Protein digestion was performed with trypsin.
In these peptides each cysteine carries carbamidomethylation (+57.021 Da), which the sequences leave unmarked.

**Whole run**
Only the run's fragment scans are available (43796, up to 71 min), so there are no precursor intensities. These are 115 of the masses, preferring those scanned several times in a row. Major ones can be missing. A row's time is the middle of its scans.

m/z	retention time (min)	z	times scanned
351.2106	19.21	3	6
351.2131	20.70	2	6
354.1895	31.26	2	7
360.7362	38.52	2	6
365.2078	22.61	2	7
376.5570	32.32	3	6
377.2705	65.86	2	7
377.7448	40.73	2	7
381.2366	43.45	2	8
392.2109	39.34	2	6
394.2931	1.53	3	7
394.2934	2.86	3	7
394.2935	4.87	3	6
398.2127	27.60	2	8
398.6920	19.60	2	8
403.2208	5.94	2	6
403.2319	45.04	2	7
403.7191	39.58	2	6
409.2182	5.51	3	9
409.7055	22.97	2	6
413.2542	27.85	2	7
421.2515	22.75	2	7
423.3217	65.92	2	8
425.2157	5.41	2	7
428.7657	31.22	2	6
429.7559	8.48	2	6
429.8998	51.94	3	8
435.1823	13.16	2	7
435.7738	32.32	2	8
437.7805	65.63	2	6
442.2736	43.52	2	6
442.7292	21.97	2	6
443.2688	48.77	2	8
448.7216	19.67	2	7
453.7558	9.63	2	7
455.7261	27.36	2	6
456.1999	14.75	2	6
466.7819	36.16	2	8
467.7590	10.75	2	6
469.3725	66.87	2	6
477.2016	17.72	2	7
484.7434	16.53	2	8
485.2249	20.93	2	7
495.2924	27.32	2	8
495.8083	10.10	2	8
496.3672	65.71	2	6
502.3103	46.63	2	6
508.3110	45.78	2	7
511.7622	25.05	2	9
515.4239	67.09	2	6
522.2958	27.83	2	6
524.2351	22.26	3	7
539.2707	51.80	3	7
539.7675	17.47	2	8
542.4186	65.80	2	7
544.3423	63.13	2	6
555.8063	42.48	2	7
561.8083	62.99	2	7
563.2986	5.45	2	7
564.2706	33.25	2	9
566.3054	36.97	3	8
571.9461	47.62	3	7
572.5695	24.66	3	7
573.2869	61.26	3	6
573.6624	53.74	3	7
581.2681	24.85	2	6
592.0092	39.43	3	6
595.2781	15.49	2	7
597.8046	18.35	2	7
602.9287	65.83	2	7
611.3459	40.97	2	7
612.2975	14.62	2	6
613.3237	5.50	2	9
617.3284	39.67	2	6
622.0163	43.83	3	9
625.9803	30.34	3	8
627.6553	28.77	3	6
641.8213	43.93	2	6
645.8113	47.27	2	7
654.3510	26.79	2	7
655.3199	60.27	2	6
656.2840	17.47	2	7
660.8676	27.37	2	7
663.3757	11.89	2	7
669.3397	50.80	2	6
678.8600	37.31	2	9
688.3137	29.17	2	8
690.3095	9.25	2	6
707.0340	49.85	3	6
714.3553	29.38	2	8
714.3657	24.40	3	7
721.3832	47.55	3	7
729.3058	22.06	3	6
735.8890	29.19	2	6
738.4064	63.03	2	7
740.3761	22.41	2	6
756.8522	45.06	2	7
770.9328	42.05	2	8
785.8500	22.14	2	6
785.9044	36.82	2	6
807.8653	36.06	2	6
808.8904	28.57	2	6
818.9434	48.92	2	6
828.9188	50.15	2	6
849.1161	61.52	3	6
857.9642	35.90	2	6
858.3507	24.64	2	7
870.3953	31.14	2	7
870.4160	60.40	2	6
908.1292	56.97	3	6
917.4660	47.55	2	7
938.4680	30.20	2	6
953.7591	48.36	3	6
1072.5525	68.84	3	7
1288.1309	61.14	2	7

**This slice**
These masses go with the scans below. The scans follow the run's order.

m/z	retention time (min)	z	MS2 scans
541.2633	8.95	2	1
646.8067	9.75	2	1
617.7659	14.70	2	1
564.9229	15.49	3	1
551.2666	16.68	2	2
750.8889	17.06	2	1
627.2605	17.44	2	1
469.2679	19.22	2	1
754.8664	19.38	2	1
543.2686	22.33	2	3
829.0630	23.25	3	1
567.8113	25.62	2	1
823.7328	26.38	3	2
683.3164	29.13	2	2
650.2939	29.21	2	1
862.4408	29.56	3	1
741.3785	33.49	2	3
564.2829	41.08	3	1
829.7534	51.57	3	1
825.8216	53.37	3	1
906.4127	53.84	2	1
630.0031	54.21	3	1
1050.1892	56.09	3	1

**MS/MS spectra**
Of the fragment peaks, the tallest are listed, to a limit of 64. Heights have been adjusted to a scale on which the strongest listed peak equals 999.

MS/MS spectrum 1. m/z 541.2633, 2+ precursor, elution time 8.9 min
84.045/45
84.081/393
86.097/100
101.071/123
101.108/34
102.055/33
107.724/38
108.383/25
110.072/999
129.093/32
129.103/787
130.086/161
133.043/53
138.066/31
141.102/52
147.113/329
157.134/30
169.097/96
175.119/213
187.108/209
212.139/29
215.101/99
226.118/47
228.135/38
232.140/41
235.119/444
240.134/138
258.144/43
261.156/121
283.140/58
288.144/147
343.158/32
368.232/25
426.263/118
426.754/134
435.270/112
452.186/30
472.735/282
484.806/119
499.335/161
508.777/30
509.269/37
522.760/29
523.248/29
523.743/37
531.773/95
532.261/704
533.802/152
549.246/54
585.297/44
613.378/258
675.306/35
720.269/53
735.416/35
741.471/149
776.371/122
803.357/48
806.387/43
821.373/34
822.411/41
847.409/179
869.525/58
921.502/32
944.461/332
Interpretation: HPANLCQNK [99%]
Interpreted peaks: 84.045 imm Q-17; 84.081 imm K-17; 86.097 imm L/I; 101.071 imm Q; 101.108 imm K; 110.072 imm H; 129.103 y1-18; 130.086 y1-17; 133.043 imm C(cam); 141.102 internal PA-28; 147.113 y1; 169.097 internal PA; 228.135 internal NL; 235.119 b2; 261.156 y2; 283.140 internal PAN; 288.144 b3-18; 472.735 y8^2; 532.261 parent-18^2; 549.246 y4; 675.306 b6-18; 776.371 y6; 803.357 b7-18; 821.373 b7; 847.409 y7; 944.461 y8

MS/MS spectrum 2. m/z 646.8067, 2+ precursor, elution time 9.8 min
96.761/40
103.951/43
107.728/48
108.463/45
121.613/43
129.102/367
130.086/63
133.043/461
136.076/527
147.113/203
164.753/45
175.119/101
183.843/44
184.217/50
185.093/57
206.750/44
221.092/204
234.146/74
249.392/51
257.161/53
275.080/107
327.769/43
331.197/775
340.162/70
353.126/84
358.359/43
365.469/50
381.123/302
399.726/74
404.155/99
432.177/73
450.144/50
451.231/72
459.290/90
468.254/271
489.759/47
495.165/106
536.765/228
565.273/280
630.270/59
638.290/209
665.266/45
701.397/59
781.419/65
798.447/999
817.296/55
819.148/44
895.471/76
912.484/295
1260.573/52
Interpretation: YGCNPNQKPSK [99%]
Interpreted peaks: 129.102 y1-18; 130.086 y1-17; 133.043 imm C(cam); 136.076 imm Y; 147.113 y1; 185.093 internal PS; 221.092 b2; 234.146 y2; 257.161 internal QK; 275.080 internal CN; 331.197 y3; 340.162 internal PNQ; 353.126 a3; 381.123 b3; 399.726 y7^2; 459.290 y4; 468.254 internal PNQK; 495.165 b4; 536.765 y9^2; 565.273 y10^2; 638.290 parent-17^2; 701.397 y6; 781.419 y7-17; 798.447 y7; 817.296 b7-17; 895.471 y8-17; 912.484 y8

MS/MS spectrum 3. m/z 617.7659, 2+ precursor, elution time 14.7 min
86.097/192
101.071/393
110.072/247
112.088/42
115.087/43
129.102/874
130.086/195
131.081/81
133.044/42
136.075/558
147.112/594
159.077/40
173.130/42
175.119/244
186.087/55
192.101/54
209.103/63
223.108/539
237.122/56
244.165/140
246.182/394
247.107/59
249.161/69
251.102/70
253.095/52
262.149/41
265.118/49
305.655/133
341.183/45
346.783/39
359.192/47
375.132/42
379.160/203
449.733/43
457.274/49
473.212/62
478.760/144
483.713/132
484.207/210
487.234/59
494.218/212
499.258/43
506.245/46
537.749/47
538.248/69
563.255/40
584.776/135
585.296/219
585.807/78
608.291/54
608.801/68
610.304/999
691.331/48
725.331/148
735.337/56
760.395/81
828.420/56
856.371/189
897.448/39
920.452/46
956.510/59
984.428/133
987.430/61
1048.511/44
Interpretation: SYQMDPHNSR [99%]
Interpreted peaks: 101.071 imm Q; 110.072 imm H; 112.088 imm R-17; 136.075 imm Y; 175.119 y1; 223.108 a2; 251.102 b2; 262.149 y2; 305.655 y5^2; 375.132 internal QMD; 379.160 b3; 483.713 y8-18^2; 484.207 y8-17^2; 610.304 y5; 725.331 y6; 856.371 y7; 984.428 y8

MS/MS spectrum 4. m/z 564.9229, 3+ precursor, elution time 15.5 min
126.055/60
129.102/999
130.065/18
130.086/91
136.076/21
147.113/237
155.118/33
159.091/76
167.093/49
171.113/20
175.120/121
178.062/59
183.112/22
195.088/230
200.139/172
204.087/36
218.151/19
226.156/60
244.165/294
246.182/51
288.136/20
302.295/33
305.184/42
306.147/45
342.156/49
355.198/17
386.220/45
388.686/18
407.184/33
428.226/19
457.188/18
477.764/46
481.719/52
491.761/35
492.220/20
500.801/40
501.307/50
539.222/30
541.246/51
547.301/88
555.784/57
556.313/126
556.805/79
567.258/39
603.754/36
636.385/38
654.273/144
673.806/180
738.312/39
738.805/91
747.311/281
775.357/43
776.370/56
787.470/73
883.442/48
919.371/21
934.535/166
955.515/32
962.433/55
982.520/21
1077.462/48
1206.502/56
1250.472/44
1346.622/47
Interpretation: AKWTEDGECDKEPK [99%]
Interpreted peaks: 129.102 y1-18; 130.086 y1-17; 147.113 y1; 159.091 imm W; 183.112 b2-17; 200.139 b2; 226.156 y2-18; 244.165 y2; 355.198 y3-18; 386.220 b3; 388.686 y6^2; 481.719 y8^2; 501.307 y4; 539.222 b9^2; 541.246 y13^3; 603.754 y10^2; 654.273 y11^2; 738.312 y12-18^2; 738.805 y12-17^2; 747.311 y12^2; 776.370 y6; 962.433 y8; 1077.462 y9; 1206.502 y10

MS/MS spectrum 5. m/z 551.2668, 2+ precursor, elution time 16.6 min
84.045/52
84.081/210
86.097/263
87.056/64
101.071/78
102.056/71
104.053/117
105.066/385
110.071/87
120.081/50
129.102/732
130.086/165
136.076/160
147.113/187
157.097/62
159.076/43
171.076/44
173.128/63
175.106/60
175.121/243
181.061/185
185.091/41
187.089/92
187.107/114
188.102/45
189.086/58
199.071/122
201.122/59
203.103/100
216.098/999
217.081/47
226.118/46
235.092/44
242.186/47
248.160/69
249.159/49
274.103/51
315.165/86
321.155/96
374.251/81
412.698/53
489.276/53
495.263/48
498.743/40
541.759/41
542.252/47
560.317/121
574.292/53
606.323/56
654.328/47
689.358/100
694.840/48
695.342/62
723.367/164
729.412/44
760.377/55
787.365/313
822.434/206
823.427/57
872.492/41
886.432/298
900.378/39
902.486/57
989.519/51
Interpretation: SQVGTM[Oxidation]YATK [90%]
Interpreted peaks: 84.045 imm Q-17; 84.081 imm K-17; 101.071 imm Q; 104.053 imm M; 129.102 y1-18; 130.086 y1-17; 136.076 imm Y; 147.113 y1; 188.102 a2; 199.071 b2-17; 216.098 b2; 248.160 y2; 315.165 b3; 498.743 y9-18^2; 723.367 y7-64; 787.365 y7; 822.434 y8-64; 886.432 y8

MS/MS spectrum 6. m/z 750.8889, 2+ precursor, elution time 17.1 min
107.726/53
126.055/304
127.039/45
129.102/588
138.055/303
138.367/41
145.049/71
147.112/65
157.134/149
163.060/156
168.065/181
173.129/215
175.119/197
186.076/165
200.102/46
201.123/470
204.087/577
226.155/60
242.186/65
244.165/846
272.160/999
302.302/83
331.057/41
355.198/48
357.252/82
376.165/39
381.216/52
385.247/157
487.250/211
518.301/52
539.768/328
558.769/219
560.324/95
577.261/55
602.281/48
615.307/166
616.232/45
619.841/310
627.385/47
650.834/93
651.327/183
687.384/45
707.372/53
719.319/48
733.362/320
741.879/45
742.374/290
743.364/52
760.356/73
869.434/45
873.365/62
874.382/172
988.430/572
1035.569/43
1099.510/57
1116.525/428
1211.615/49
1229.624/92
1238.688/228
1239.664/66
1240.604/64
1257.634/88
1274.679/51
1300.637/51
Interpretation: SLAIKNNSADNEPK [99%]
Interpreted peaks: 129.102 y1-18; 147.112 y1; 173.129 a2; 201.123 b2; 226.155 y2-18; 242.186 internal IK; 244.165 y2; 272.160 b3; 355.198 y3-18; 357.252 a4; 385.247 b4; 487.250 y4; 558.769 y10^2; 602.281 y5; 615.307 y11^2; 627.385 b6; 650.834 y12^2; 707.372 y13^2; 741.879 parent-18^2; 742.374 parent-17^2; 760.356 y7; 874.382 y8; 988.430 y9; 1099.510 y10-17; 1116.525 y10; 1211.615 y11-18; 1229.624 y11; 1240.604 b12-17; 1300.637 y12

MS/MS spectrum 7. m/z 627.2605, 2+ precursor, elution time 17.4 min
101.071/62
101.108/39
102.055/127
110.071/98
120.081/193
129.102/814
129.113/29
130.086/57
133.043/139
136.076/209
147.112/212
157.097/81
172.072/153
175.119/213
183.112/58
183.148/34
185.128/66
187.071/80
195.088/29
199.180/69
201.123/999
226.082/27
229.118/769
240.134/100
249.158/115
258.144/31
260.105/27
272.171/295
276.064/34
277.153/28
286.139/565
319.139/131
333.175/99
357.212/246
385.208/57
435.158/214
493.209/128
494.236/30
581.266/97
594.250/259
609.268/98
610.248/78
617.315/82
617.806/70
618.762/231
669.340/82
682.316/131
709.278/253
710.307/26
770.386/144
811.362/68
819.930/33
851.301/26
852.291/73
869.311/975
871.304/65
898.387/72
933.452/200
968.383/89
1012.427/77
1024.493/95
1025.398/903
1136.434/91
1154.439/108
Interpretation: VEGVCDTCGEK [99%]
Interpreted peaks: 101.108 imm K; 102.055 imm E; 129.102 y1-18; 130.086 y1-17; 133.043 imm C(cam); 147.112 y1; 157.097 internal GV; 187.071 internal EG; 201.123 a2; 229.118 b2; 258.144 a3; 260.105 internal VC; 276.064 internal CD; 286.139 b3; 333.175 y3; 357.212 a4; 385.208 b4; 435.158 y7^2; 493.209 y4; 594.250 y5; 709.278 y6; 851.301 y7-18; 852.291 y7-17; 869.311 y7; 968.383 y8; 1025.398 y9; 1136.434 y10-18; 1154.439 y10

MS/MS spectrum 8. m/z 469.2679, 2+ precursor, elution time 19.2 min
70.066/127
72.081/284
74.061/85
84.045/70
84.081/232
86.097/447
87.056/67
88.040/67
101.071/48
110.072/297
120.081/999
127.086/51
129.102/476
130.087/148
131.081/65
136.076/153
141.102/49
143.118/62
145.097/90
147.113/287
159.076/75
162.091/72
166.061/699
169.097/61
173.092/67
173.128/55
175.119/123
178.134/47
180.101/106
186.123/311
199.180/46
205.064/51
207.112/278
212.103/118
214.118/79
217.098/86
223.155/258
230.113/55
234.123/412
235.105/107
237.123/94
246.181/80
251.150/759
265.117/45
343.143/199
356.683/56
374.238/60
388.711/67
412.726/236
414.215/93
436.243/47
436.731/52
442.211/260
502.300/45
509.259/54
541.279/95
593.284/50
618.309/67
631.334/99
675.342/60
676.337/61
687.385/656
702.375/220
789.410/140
Interpretation: IHPNMVVK [99%]
Interpreted peaks: 70.066 imm P; 72.081 imm V; 84.081 imm K-17; 86.097 imm L/I; 87.056 imm N; 110.072 imm H; 129.102 y1-18; 130.087 y1-17; 147.113 y1; 223.155 a2; 246.181 y2; 251.150 b2; 343.143 internal PNM; 412.726 y7^2; 442.211 internal PNMV; 541.279 internal PNMVV; 593.284 b5; 687.385 y6

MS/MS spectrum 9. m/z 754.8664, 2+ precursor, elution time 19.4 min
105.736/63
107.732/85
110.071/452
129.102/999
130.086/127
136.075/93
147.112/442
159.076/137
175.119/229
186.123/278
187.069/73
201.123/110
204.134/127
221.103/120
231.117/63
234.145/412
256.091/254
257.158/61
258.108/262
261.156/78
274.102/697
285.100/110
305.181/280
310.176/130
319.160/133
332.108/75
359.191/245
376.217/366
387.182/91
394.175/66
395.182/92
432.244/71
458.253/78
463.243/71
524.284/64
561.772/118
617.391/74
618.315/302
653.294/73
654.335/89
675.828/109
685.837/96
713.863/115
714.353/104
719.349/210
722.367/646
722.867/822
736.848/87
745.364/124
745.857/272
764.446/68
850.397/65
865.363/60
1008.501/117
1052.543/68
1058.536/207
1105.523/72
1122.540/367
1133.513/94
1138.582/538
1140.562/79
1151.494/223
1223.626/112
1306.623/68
Interpretation: ASDINDEM[Oxidation]KIAASK [99%]
Interpreted peaks: 129.102 y1-18; 130.086 y1-17; 147.112 y1; 159.076 b2; 234.145 y2; 256.091 b3-18; 274.102 b3; 305.181 y3; 359.191 y4-17; 376.217 y4; 387.182 b4; 561.772 y10^2; 617.391 y6; 618.315 y11^2; 675.828 y12^2; 719.349 y13^2; 722.867 parent-64^2; 745.857 parent-18^2; 1008.501 y9; 1058.536 y10-64; 1105.523 y10-17; 1122.540 y10; 1133.513 b10

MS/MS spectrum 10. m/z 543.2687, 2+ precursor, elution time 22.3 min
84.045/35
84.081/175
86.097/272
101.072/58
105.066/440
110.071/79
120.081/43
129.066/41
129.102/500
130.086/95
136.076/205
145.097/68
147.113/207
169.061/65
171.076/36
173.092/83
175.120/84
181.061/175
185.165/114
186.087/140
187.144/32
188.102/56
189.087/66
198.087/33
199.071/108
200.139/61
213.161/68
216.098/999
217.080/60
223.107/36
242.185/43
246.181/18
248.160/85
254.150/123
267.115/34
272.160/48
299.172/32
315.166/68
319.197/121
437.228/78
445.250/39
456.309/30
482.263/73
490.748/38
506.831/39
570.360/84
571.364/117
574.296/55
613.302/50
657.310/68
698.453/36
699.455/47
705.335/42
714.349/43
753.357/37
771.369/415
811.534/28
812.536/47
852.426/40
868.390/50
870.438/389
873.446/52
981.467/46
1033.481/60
Against scan 5, the neutral mass is about 16.00 Da lighter. The peaks in common include that scan's b2, b3, y1 and y2. Moved by the same mass: that scan's y7 to 771.369, y8 to 870.438.
Interpretation: SQVGTMYATK [99%]
Interpreted peaks: 84.045 imm Q-17; 84.081 imm K-17; 101.072 imm Q; 129.102 y1-18; 130.086 y1-17; 136.076 imm Y; 145.097 internal AT-28; 147.113 y1; 173.092 internal AT; 188.102 a2; 198.087 b2-18; 199.071 b2-17; 216.098 b2; 248.160 y2; 315.166 b3; 319.197 y3; 482.263 y4; 490.748 y9-18^2; 613.302 y5; 714.349 y6; 753.357 y7-18; 771.369 y7; 852.426 y8-18; 870.438 y8; 981.467 y9-17

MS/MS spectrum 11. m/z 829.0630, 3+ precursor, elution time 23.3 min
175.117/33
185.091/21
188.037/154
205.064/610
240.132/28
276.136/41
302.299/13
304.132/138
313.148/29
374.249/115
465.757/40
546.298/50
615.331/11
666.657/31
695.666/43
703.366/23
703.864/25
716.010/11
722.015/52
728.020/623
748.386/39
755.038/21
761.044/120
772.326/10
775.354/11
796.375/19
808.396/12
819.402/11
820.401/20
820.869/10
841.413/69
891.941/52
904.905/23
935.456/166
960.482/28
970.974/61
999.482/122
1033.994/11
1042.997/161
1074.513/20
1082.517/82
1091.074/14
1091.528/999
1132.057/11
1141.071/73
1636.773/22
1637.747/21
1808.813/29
Interpretation: GM[Oxidation]VPSGASTGEHEAVELRDGDKAR [99%]
Interpreted peaks: 175.117 y1; 185.091 internal PS; 205.064 b2; 240.132 b3-64; 276.136 a3; 304.132 b3; 313.148 internal PSGA; 374.249 y3; 465.757 y8^2; 546.298 y5; 615.331 y11^2; 728.020 y21^3; 748.386 y13^2; 761.044 y22^3; 841.413 y15^2; 891.941 y16^2; 935.456 y17^2; 970.974 y18^2; 999.482 y19^2; 1033.994 y20-18^2; 1042.997 y20^2; 1082.517 y21-18^2; 1091.528 y21^2; 1132.057 y22-18^2; 1141.071 y22^2

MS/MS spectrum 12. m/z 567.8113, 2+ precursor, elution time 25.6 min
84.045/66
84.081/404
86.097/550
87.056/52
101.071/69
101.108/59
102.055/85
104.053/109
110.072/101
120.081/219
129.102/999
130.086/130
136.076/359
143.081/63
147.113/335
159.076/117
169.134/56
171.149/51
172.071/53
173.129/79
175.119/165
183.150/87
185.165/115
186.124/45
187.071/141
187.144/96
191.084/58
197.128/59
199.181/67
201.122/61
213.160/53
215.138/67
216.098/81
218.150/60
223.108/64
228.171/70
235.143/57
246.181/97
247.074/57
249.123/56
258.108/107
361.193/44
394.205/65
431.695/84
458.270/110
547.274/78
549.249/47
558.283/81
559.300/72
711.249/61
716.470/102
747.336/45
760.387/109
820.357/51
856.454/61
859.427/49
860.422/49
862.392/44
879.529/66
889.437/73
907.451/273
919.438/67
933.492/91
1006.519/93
Interpretation: KVFNVGDEVK [99%]
Interpreted peaks: 84.045 imm E-18; 84.081 imm K-17; 87.056 imm N; 101.108 a1; 102.055 imm E; 120.081 imm F; 129.102 y1-18; 130.086 y1-17; 147.113 y1; 228.171 b2; 246.181 y2; 547.274 y5; 559.300 parent-17^2; 889.437 b8; 907.451 y8; 1006.519 y9

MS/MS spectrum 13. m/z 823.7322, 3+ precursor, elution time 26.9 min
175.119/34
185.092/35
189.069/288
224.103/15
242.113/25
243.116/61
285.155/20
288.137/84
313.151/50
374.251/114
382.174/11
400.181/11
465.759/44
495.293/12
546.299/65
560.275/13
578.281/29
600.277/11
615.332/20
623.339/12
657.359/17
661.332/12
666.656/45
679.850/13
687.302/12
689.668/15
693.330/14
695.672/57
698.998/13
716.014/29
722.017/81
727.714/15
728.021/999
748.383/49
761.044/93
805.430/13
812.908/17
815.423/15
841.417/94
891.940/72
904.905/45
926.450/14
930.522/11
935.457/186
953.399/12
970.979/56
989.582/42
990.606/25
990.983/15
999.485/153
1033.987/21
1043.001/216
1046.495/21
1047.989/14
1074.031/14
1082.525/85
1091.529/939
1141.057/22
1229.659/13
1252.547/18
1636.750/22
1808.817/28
Against scan 11, the neutral mass is about 15.99 Da lighter. Shared peaks include scan 11's y17^2, y18^2, y19^2, y20^2, y21^2, y21^3, y22^2 and y22^3. Moved by the same mass: scan 11's b2 to 189.069, b3 to 288.137.
Interpretation: GMVPSGASTGEHEAVELRDGDKAR [99%]
Interpreted peaks: 175.119 y1; 185.092 internal PS; 189.069 b2; 224.103 internal PSG-18; 242.113 internal PSG; 288.137 b3; 313.151 internal PSGA; 374.251 y3; 400.181 internal PSGAS; 465.759 y8^2; 546.299 y5; 600.277 b7; 615.332 y11^2; 661.332 y6; 679.850 y12^2; 728.021 y21^3; 748.383 y13^2; 761.044 y22^3; 812.908 y14^2; 841.417 y15^2; 891.940 y16^2; 926.450 y17-18^2; 935.457 y17^2; 970.979 y18^2; 999.485 y19^2; 1033.987 y20-18^2; 1043.001 y20^2; 1082.525 y21-18^2; 1091.529 y21^2; 1141.057 y22^2; 1229.659 y11

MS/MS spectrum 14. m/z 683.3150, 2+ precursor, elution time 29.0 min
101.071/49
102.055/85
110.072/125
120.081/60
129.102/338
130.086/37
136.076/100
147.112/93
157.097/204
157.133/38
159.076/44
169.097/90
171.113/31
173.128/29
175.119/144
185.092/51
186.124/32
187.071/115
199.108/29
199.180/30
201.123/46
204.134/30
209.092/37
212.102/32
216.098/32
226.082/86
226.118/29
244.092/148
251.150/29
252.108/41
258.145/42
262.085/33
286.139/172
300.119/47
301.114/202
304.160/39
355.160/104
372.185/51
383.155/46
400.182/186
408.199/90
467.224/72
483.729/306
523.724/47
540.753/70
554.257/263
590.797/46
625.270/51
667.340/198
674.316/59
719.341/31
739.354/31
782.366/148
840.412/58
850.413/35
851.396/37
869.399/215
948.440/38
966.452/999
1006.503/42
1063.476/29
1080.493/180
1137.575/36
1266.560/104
Interpretation: VGENPSDISYER [99%]
Interpreted peaks: 102.055 imm E; 129.102 a2; 136.076 imm Y; 157.097 b2; 159.076 internal GE-28; 173.128 internal IS-28; 175.119 y1; 185.092 internal PS; 187.071 internal GE; 201.123 internal IS; 212.102 internal NP; 216.098 internal EN-28; 226.082 internal EN-18; 244.092 internal EN; 258.145 a3; 286.139 b3; 300.119 internal PSD; 301.114 internal GEN; 304.160 y2; 372.185 a4; 383.155 b4-17; 400.182 b4; 467.224 y3; 483.729 y8^2; 540.753 y9^2; 554.257 y4; 625.270 y11-17^2; 667.340 y5; 674.316 parent-18^2; 782.366 y6; 869.399 y7; 948.440 y8-18; 966.452 y8; 1063.476 y9-17; 1080.493 y9; 1266.560 y11

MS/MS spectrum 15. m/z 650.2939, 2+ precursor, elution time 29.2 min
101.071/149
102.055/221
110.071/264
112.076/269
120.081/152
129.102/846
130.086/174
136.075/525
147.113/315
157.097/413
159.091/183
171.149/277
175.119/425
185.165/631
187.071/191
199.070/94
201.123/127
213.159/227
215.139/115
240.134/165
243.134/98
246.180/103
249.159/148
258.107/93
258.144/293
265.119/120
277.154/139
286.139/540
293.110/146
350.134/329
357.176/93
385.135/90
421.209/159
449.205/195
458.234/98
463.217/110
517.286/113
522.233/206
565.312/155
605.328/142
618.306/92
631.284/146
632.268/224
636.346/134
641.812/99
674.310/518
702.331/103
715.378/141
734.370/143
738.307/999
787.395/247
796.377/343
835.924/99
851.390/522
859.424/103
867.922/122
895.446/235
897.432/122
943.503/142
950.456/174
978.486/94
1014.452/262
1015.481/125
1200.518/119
Interpretation: VGEYISEAM[Oxidation]ER [90%]
Interpreted peaks: 102.055 imm E; 129.102 a2; 136.075 imm Y; 157.097 b2; 175.119 y1; 258.144 a3; 286.139 b3; 350.134 internal GEY; 421.209 a4; 449.205 b4; 458.234 y4-64; 463.217 internal GEYI; 522.233 y4; 674.310 y6-64; 738.307 y6; 787.395 y7-64; 851.390 y7; 950.456 y8-64; 1014.452 y8; 1200.518 y10

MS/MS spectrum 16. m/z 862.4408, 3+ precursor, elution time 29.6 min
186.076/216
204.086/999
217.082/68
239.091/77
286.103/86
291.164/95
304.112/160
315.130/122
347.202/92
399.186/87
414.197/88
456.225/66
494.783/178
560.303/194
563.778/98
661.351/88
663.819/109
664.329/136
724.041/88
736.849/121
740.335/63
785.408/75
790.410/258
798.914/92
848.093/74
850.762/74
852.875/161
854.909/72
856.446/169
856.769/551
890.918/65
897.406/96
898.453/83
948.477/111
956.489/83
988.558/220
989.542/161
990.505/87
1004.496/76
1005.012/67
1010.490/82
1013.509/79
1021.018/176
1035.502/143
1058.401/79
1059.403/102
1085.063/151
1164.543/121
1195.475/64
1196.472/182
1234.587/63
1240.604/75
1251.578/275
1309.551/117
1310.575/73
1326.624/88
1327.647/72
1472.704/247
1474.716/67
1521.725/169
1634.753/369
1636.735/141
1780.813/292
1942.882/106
Interpretation: TDSIKETIKETVNHQAETPTNTK [99%]
Interpreted peaks: 217.082 b2; 286.103 b3-18; 304.112 b3; 399.186 b4-18; 414.197 internal TPTN; 560.303 y5; 563.778 y10^2; 661.351 y6; 790.410 y21^3; 798.914 b14^2; 856.446 parent-18^3; 856.769 parent-17^3; 898.453 b16^2; 956.489 y17^2; 1004.496 b18-18^2; 1005.012 b18-17^2; 1013.509 b18^2; 1021.018 y18^2; 1085.063 y19^2; 1240.604 y11

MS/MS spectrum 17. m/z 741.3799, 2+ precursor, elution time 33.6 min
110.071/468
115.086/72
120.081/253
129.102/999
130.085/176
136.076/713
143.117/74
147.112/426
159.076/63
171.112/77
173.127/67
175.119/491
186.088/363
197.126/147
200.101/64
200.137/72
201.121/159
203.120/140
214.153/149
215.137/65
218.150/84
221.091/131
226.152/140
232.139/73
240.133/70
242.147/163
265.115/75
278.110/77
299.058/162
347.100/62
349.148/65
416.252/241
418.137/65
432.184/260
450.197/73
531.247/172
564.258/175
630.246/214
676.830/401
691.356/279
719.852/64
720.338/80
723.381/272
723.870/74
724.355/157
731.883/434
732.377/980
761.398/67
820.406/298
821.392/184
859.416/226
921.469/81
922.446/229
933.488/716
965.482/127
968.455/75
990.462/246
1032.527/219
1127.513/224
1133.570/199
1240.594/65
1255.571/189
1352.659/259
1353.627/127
Interpretation: QIIHMDAIQAEGR [99%]
Interpreted peaks: 110.071 imm H; 175.119 y1; 214.153 a2; 232.139 y2; 242.147 b2; 564.258 y10^2; 720.338 b6-18; 732.377 parent-18^2; 859.416 y8; 990.462 y9; 1032.527 b9-18; 1127.513 y10; 1240.594 y11

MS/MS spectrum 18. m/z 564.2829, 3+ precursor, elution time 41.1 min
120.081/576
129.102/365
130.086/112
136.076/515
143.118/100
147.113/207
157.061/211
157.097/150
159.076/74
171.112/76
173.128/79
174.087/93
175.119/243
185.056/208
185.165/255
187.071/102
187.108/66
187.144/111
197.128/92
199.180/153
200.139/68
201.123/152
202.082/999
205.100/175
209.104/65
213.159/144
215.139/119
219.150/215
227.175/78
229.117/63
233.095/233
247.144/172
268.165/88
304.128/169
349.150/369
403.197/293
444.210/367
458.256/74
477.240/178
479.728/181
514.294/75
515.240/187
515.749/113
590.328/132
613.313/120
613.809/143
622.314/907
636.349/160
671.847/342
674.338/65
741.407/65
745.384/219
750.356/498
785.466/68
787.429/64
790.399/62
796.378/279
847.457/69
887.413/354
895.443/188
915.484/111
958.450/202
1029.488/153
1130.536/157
Interpretation: SNFVLTAAHCISNTR [99%]
Interpreted peaks: 120.081 imm F; 173.128 internal IS-28; 174.087 a2; 175.119 y1; 185.056 b2-17; 185.165 internal VL-28; 187.144 internal LT-28; 197.128 internal LT-18; 201.123 internal IS; 202.082 b2; 209.104 internal AH; 213.159 internal VL; 215.139 internal LT; 219.150 internal FV-28; 247.144 internal FV; 349.150 b3; 444.210 y7^2; 477.240 y4; 479.728 y8^2; 590.328 y5; 613.313 y11-18^2; 622.314 y11^2; 671.847 y12^2; 745.384 y13^2; 750.356 y6; 887.413 y7; 958.450 y8; 1029.488 y9; 1130.536 y10

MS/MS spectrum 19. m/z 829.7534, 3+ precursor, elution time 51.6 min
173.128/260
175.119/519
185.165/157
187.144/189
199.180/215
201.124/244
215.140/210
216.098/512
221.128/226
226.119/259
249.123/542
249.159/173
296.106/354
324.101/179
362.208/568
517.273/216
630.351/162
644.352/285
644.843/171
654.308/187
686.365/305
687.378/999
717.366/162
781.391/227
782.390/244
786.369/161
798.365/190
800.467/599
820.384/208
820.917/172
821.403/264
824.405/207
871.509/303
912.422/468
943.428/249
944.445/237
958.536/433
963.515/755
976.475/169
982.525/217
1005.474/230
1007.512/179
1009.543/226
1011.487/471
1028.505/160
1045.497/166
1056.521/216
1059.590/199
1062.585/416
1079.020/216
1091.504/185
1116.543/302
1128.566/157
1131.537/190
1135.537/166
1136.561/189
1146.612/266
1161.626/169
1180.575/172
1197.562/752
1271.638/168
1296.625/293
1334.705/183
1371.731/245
Interpretation: YKDNIFYTAPGASTSAIGINIDR [99%]
Interpreted peaks: 175.119 y1; 216.098 internal GAS; 226.119 internal APG; 517.273 y4; 630.351 y5; 686.365 y14^2; 687.378 y6; 781.391 b6; 800.467 y7; 871.509 y8; 944.445 b7; 958.536 y9; 1045.497 b8; 1059.590 y10; 1116.543 b9; 1146.612 y11; 1371.731 y14

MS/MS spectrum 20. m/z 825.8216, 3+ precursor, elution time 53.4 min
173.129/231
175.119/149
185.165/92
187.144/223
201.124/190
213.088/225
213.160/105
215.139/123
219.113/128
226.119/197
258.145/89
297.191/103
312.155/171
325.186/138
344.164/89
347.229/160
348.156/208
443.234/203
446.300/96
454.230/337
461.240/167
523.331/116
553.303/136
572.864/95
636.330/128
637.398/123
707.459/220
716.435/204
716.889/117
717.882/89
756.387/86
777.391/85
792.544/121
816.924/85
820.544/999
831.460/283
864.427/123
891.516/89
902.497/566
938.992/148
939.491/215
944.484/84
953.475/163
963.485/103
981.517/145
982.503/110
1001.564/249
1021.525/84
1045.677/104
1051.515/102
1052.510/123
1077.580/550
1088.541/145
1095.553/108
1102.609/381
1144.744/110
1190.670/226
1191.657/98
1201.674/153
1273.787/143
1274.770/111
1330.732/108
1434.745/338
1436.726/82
Interpretation: IGRLPVAIPAGVEVTVADGNVVTVK as its M+1 isotope [99%]
Interpreted peaks: 215.139 y4-17^2; 226.119 internal PAG; 325.186 internal PAGV; 347.229 y3; 443.234 y9-17^2; 446.300 y4; 454.230 internal PAGVE; 523.331 b11^2; 553.303 internal PAGVEV; 572.864 b12^2; 637.398 b13^2; 707.459 b7; 716.435 y7; 792.544 a8; 820.544 b8; 831.460 y8; 902.497 y9; 1001.564 y10; 1102.609 y11; 1201.674 y12; 1273.787 b13; 1330.732 y13

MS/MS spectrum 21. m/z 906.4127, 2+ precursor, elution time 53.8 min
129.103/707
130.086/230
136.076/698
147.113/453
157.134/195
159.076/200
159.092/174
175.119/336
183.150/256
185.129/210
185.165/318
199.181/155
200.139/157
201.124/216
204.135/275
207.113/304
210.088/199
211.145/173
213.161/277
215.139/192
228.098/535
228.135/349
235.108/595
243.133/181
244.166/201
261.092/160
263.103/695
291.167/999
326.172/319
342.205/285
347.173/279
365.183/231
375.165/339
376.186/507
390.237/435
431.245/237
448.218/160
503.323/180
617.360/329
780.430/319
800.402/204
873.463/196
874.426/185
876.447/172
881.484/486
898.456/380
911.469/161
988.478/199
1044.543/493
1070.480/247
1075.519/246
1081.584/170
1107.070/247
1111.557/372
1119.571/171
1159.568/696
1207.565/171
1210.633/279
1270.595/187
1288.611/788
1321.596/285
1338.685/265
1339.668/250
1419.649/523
Interpretation: GTSFMEDYTYNLVSGK [99%]
Interpreted peaks: 129.103 y1-18; 130.086 y1-17; 136.076 imm Y; 147.113 y1; 159.076 b2; 204.135 y2; 228.098 b3-18; 291.167 y3; 375.165 b4-18; 390.237 y4; 503.323 y5; 617.360 y6; 780.430 y7; 881.484 y8; 1044.543 y9; 1159.568 y10; 1270.595 y11-18; 1288.611 y11; 1419.649 y12

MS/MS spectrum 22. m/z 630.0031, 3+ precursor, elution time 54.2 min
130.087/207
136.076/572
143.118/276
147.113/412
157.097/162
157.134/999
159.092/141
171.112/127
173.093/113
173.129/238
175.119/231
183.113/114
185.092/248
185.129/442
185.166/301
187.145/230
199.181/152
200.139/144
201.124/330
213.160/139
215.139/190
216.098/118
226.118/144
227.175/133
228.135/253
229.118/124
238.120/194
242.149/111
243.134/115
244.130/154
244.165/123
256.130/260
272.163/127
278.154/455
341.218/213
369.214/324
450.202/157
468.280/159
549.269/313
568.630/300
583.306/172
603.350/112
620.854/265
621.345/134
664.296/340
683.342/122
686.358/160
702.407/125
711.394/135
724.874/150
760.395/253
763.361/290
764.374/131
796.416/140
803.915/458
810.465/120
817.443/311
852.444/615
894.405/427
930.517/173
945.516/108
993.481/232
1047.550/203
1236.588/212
Interpretation: ALPSALVDKVMVDVGDMK [99%]
Interpreted peaks: 130.087 y1-17; 147.113 y1; 157.097 internal VG; 157.134 a2; 185.092 internal PS; 185.129 b2; 185.166 internal LV-28; 213.160 internal LV; 238.120 internal PSA-18; 244.130 internal DK; 256.130 internal PSA; 272.163 internal SAL; 278.154 y2; 341.218 a4; 369.214 b4; 450.202 y4; 468.280 internal PSALV; 549.269 y5; 568.630 y16^3; 583.306 internal PSALVD; 664.296 y6; 711.394 b14-17^2; 724.874 y13^2; 760.395 y14^2; 763.361 y7; 803.915 y15^2; 852.444 y16^2; 894.405 y8; 993.481 y9; 1236.588 y11

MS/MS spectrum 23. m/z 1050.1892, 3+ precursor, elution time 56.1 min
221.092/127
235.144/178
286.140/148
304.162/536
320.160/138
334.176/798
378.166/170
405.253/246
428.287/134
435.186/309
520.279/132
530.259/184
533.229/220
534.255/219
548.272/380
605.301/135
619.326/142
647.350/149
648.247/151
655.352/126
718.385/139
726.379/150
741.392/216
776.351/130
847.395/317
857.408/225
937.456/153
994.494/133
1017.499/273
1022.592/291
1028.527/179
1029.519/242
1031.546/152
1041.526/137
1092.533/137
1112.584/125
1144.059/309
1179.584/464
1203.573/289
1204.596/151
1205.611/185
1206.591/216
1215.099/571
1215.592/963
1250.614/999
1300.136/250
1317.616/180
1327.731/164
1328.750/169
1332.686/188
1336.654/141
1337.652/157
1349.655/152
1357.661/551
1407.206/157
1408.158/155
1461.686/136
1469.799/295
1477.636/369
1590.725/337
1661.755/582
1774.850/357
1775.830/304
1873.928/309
Interpretation: IGYVDVAAANDAIVIALCNGEGIAKDNDER as its M+2 isotope [99%]
Interpreted peaks: 221.092 internal GY; 286.140 internal DVA; 304.162 y2; 320.160 internal GYV; 334.176 b3; 378.166 internal YVD; 435.186 internal GYVD; 520.279 a5; 530.259 b5-18; 533.229 y4; 548.272 b5; 647.350 b6; 648.247 y5; 718.385 b7; 776.351 y6; 847.395 y7; 937.456 y17^2; 1017.499 y9; 1029.519 y19^2; 1144.059 y21^2; 1179.584 y22^2; 1203.573 y11; 1206.591 y23-17^2; 1215.099 y23^2; 1215.592 y23^2 isotope; 1250.614 y24^2; 1300.136 y25^2; 1317.616 y12; 1357.661 y26^2; 1407.206 y27^2; 1477.636 y13; 1590.725 y14; 1661.755 y15; 1774.850 y16; 1873.928 y17

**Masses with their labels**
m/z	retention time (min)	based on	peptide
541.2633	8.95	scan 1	HPANLCQNK
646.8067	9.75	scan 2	YGCNPNQKPSK
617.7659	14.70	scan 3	SYQMDPHNSR
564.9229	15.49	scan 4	AKWTEDGECDKEPK
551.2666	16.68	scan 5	SQVGTM[Oxidation]YATK
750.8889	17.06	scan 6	SLAIKNNSADNEPK
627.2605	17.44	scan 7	VEGVCDTCGEK
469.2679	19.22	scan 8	IHPNMVVK
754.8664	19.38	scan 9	ASDINDEM[Oxidation]KIAASK
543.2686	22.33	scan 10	SQVGTMYATK
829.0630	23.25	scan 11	GM[Oxidation]VPSGASTGEHEAVELRDGDKAR
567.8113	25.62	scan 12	KVFNVGDEVK
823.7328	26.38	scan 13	GMVPSGASTGEHEAVELRDGDKAR
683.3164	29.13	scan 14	VGENPSDISYER
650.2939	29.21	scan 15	VGEYISEAM[Oxidation]ER
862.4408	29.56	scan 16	TDSIKETIKETVNHQAETPTNTK
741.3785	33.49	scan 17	QIIHMDAIQAEGR
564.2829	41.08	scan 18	SNFVLTAAHCISNTR
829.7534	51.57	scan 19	YKDNIFYTAPGASTSAIGINIDR
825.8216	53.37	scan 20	IGRLPVAIPAGVEVTVADGNVVTVK as its M+1 isotope
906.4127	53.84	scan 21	GTSFMEDYTYNLVSGK
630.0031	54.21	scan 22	ALPSALVDKVMVDVGDMK
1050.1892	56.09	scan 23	IGYVDVAAANDAIVIALCNGEGIAKDNDER as its M+2 isotope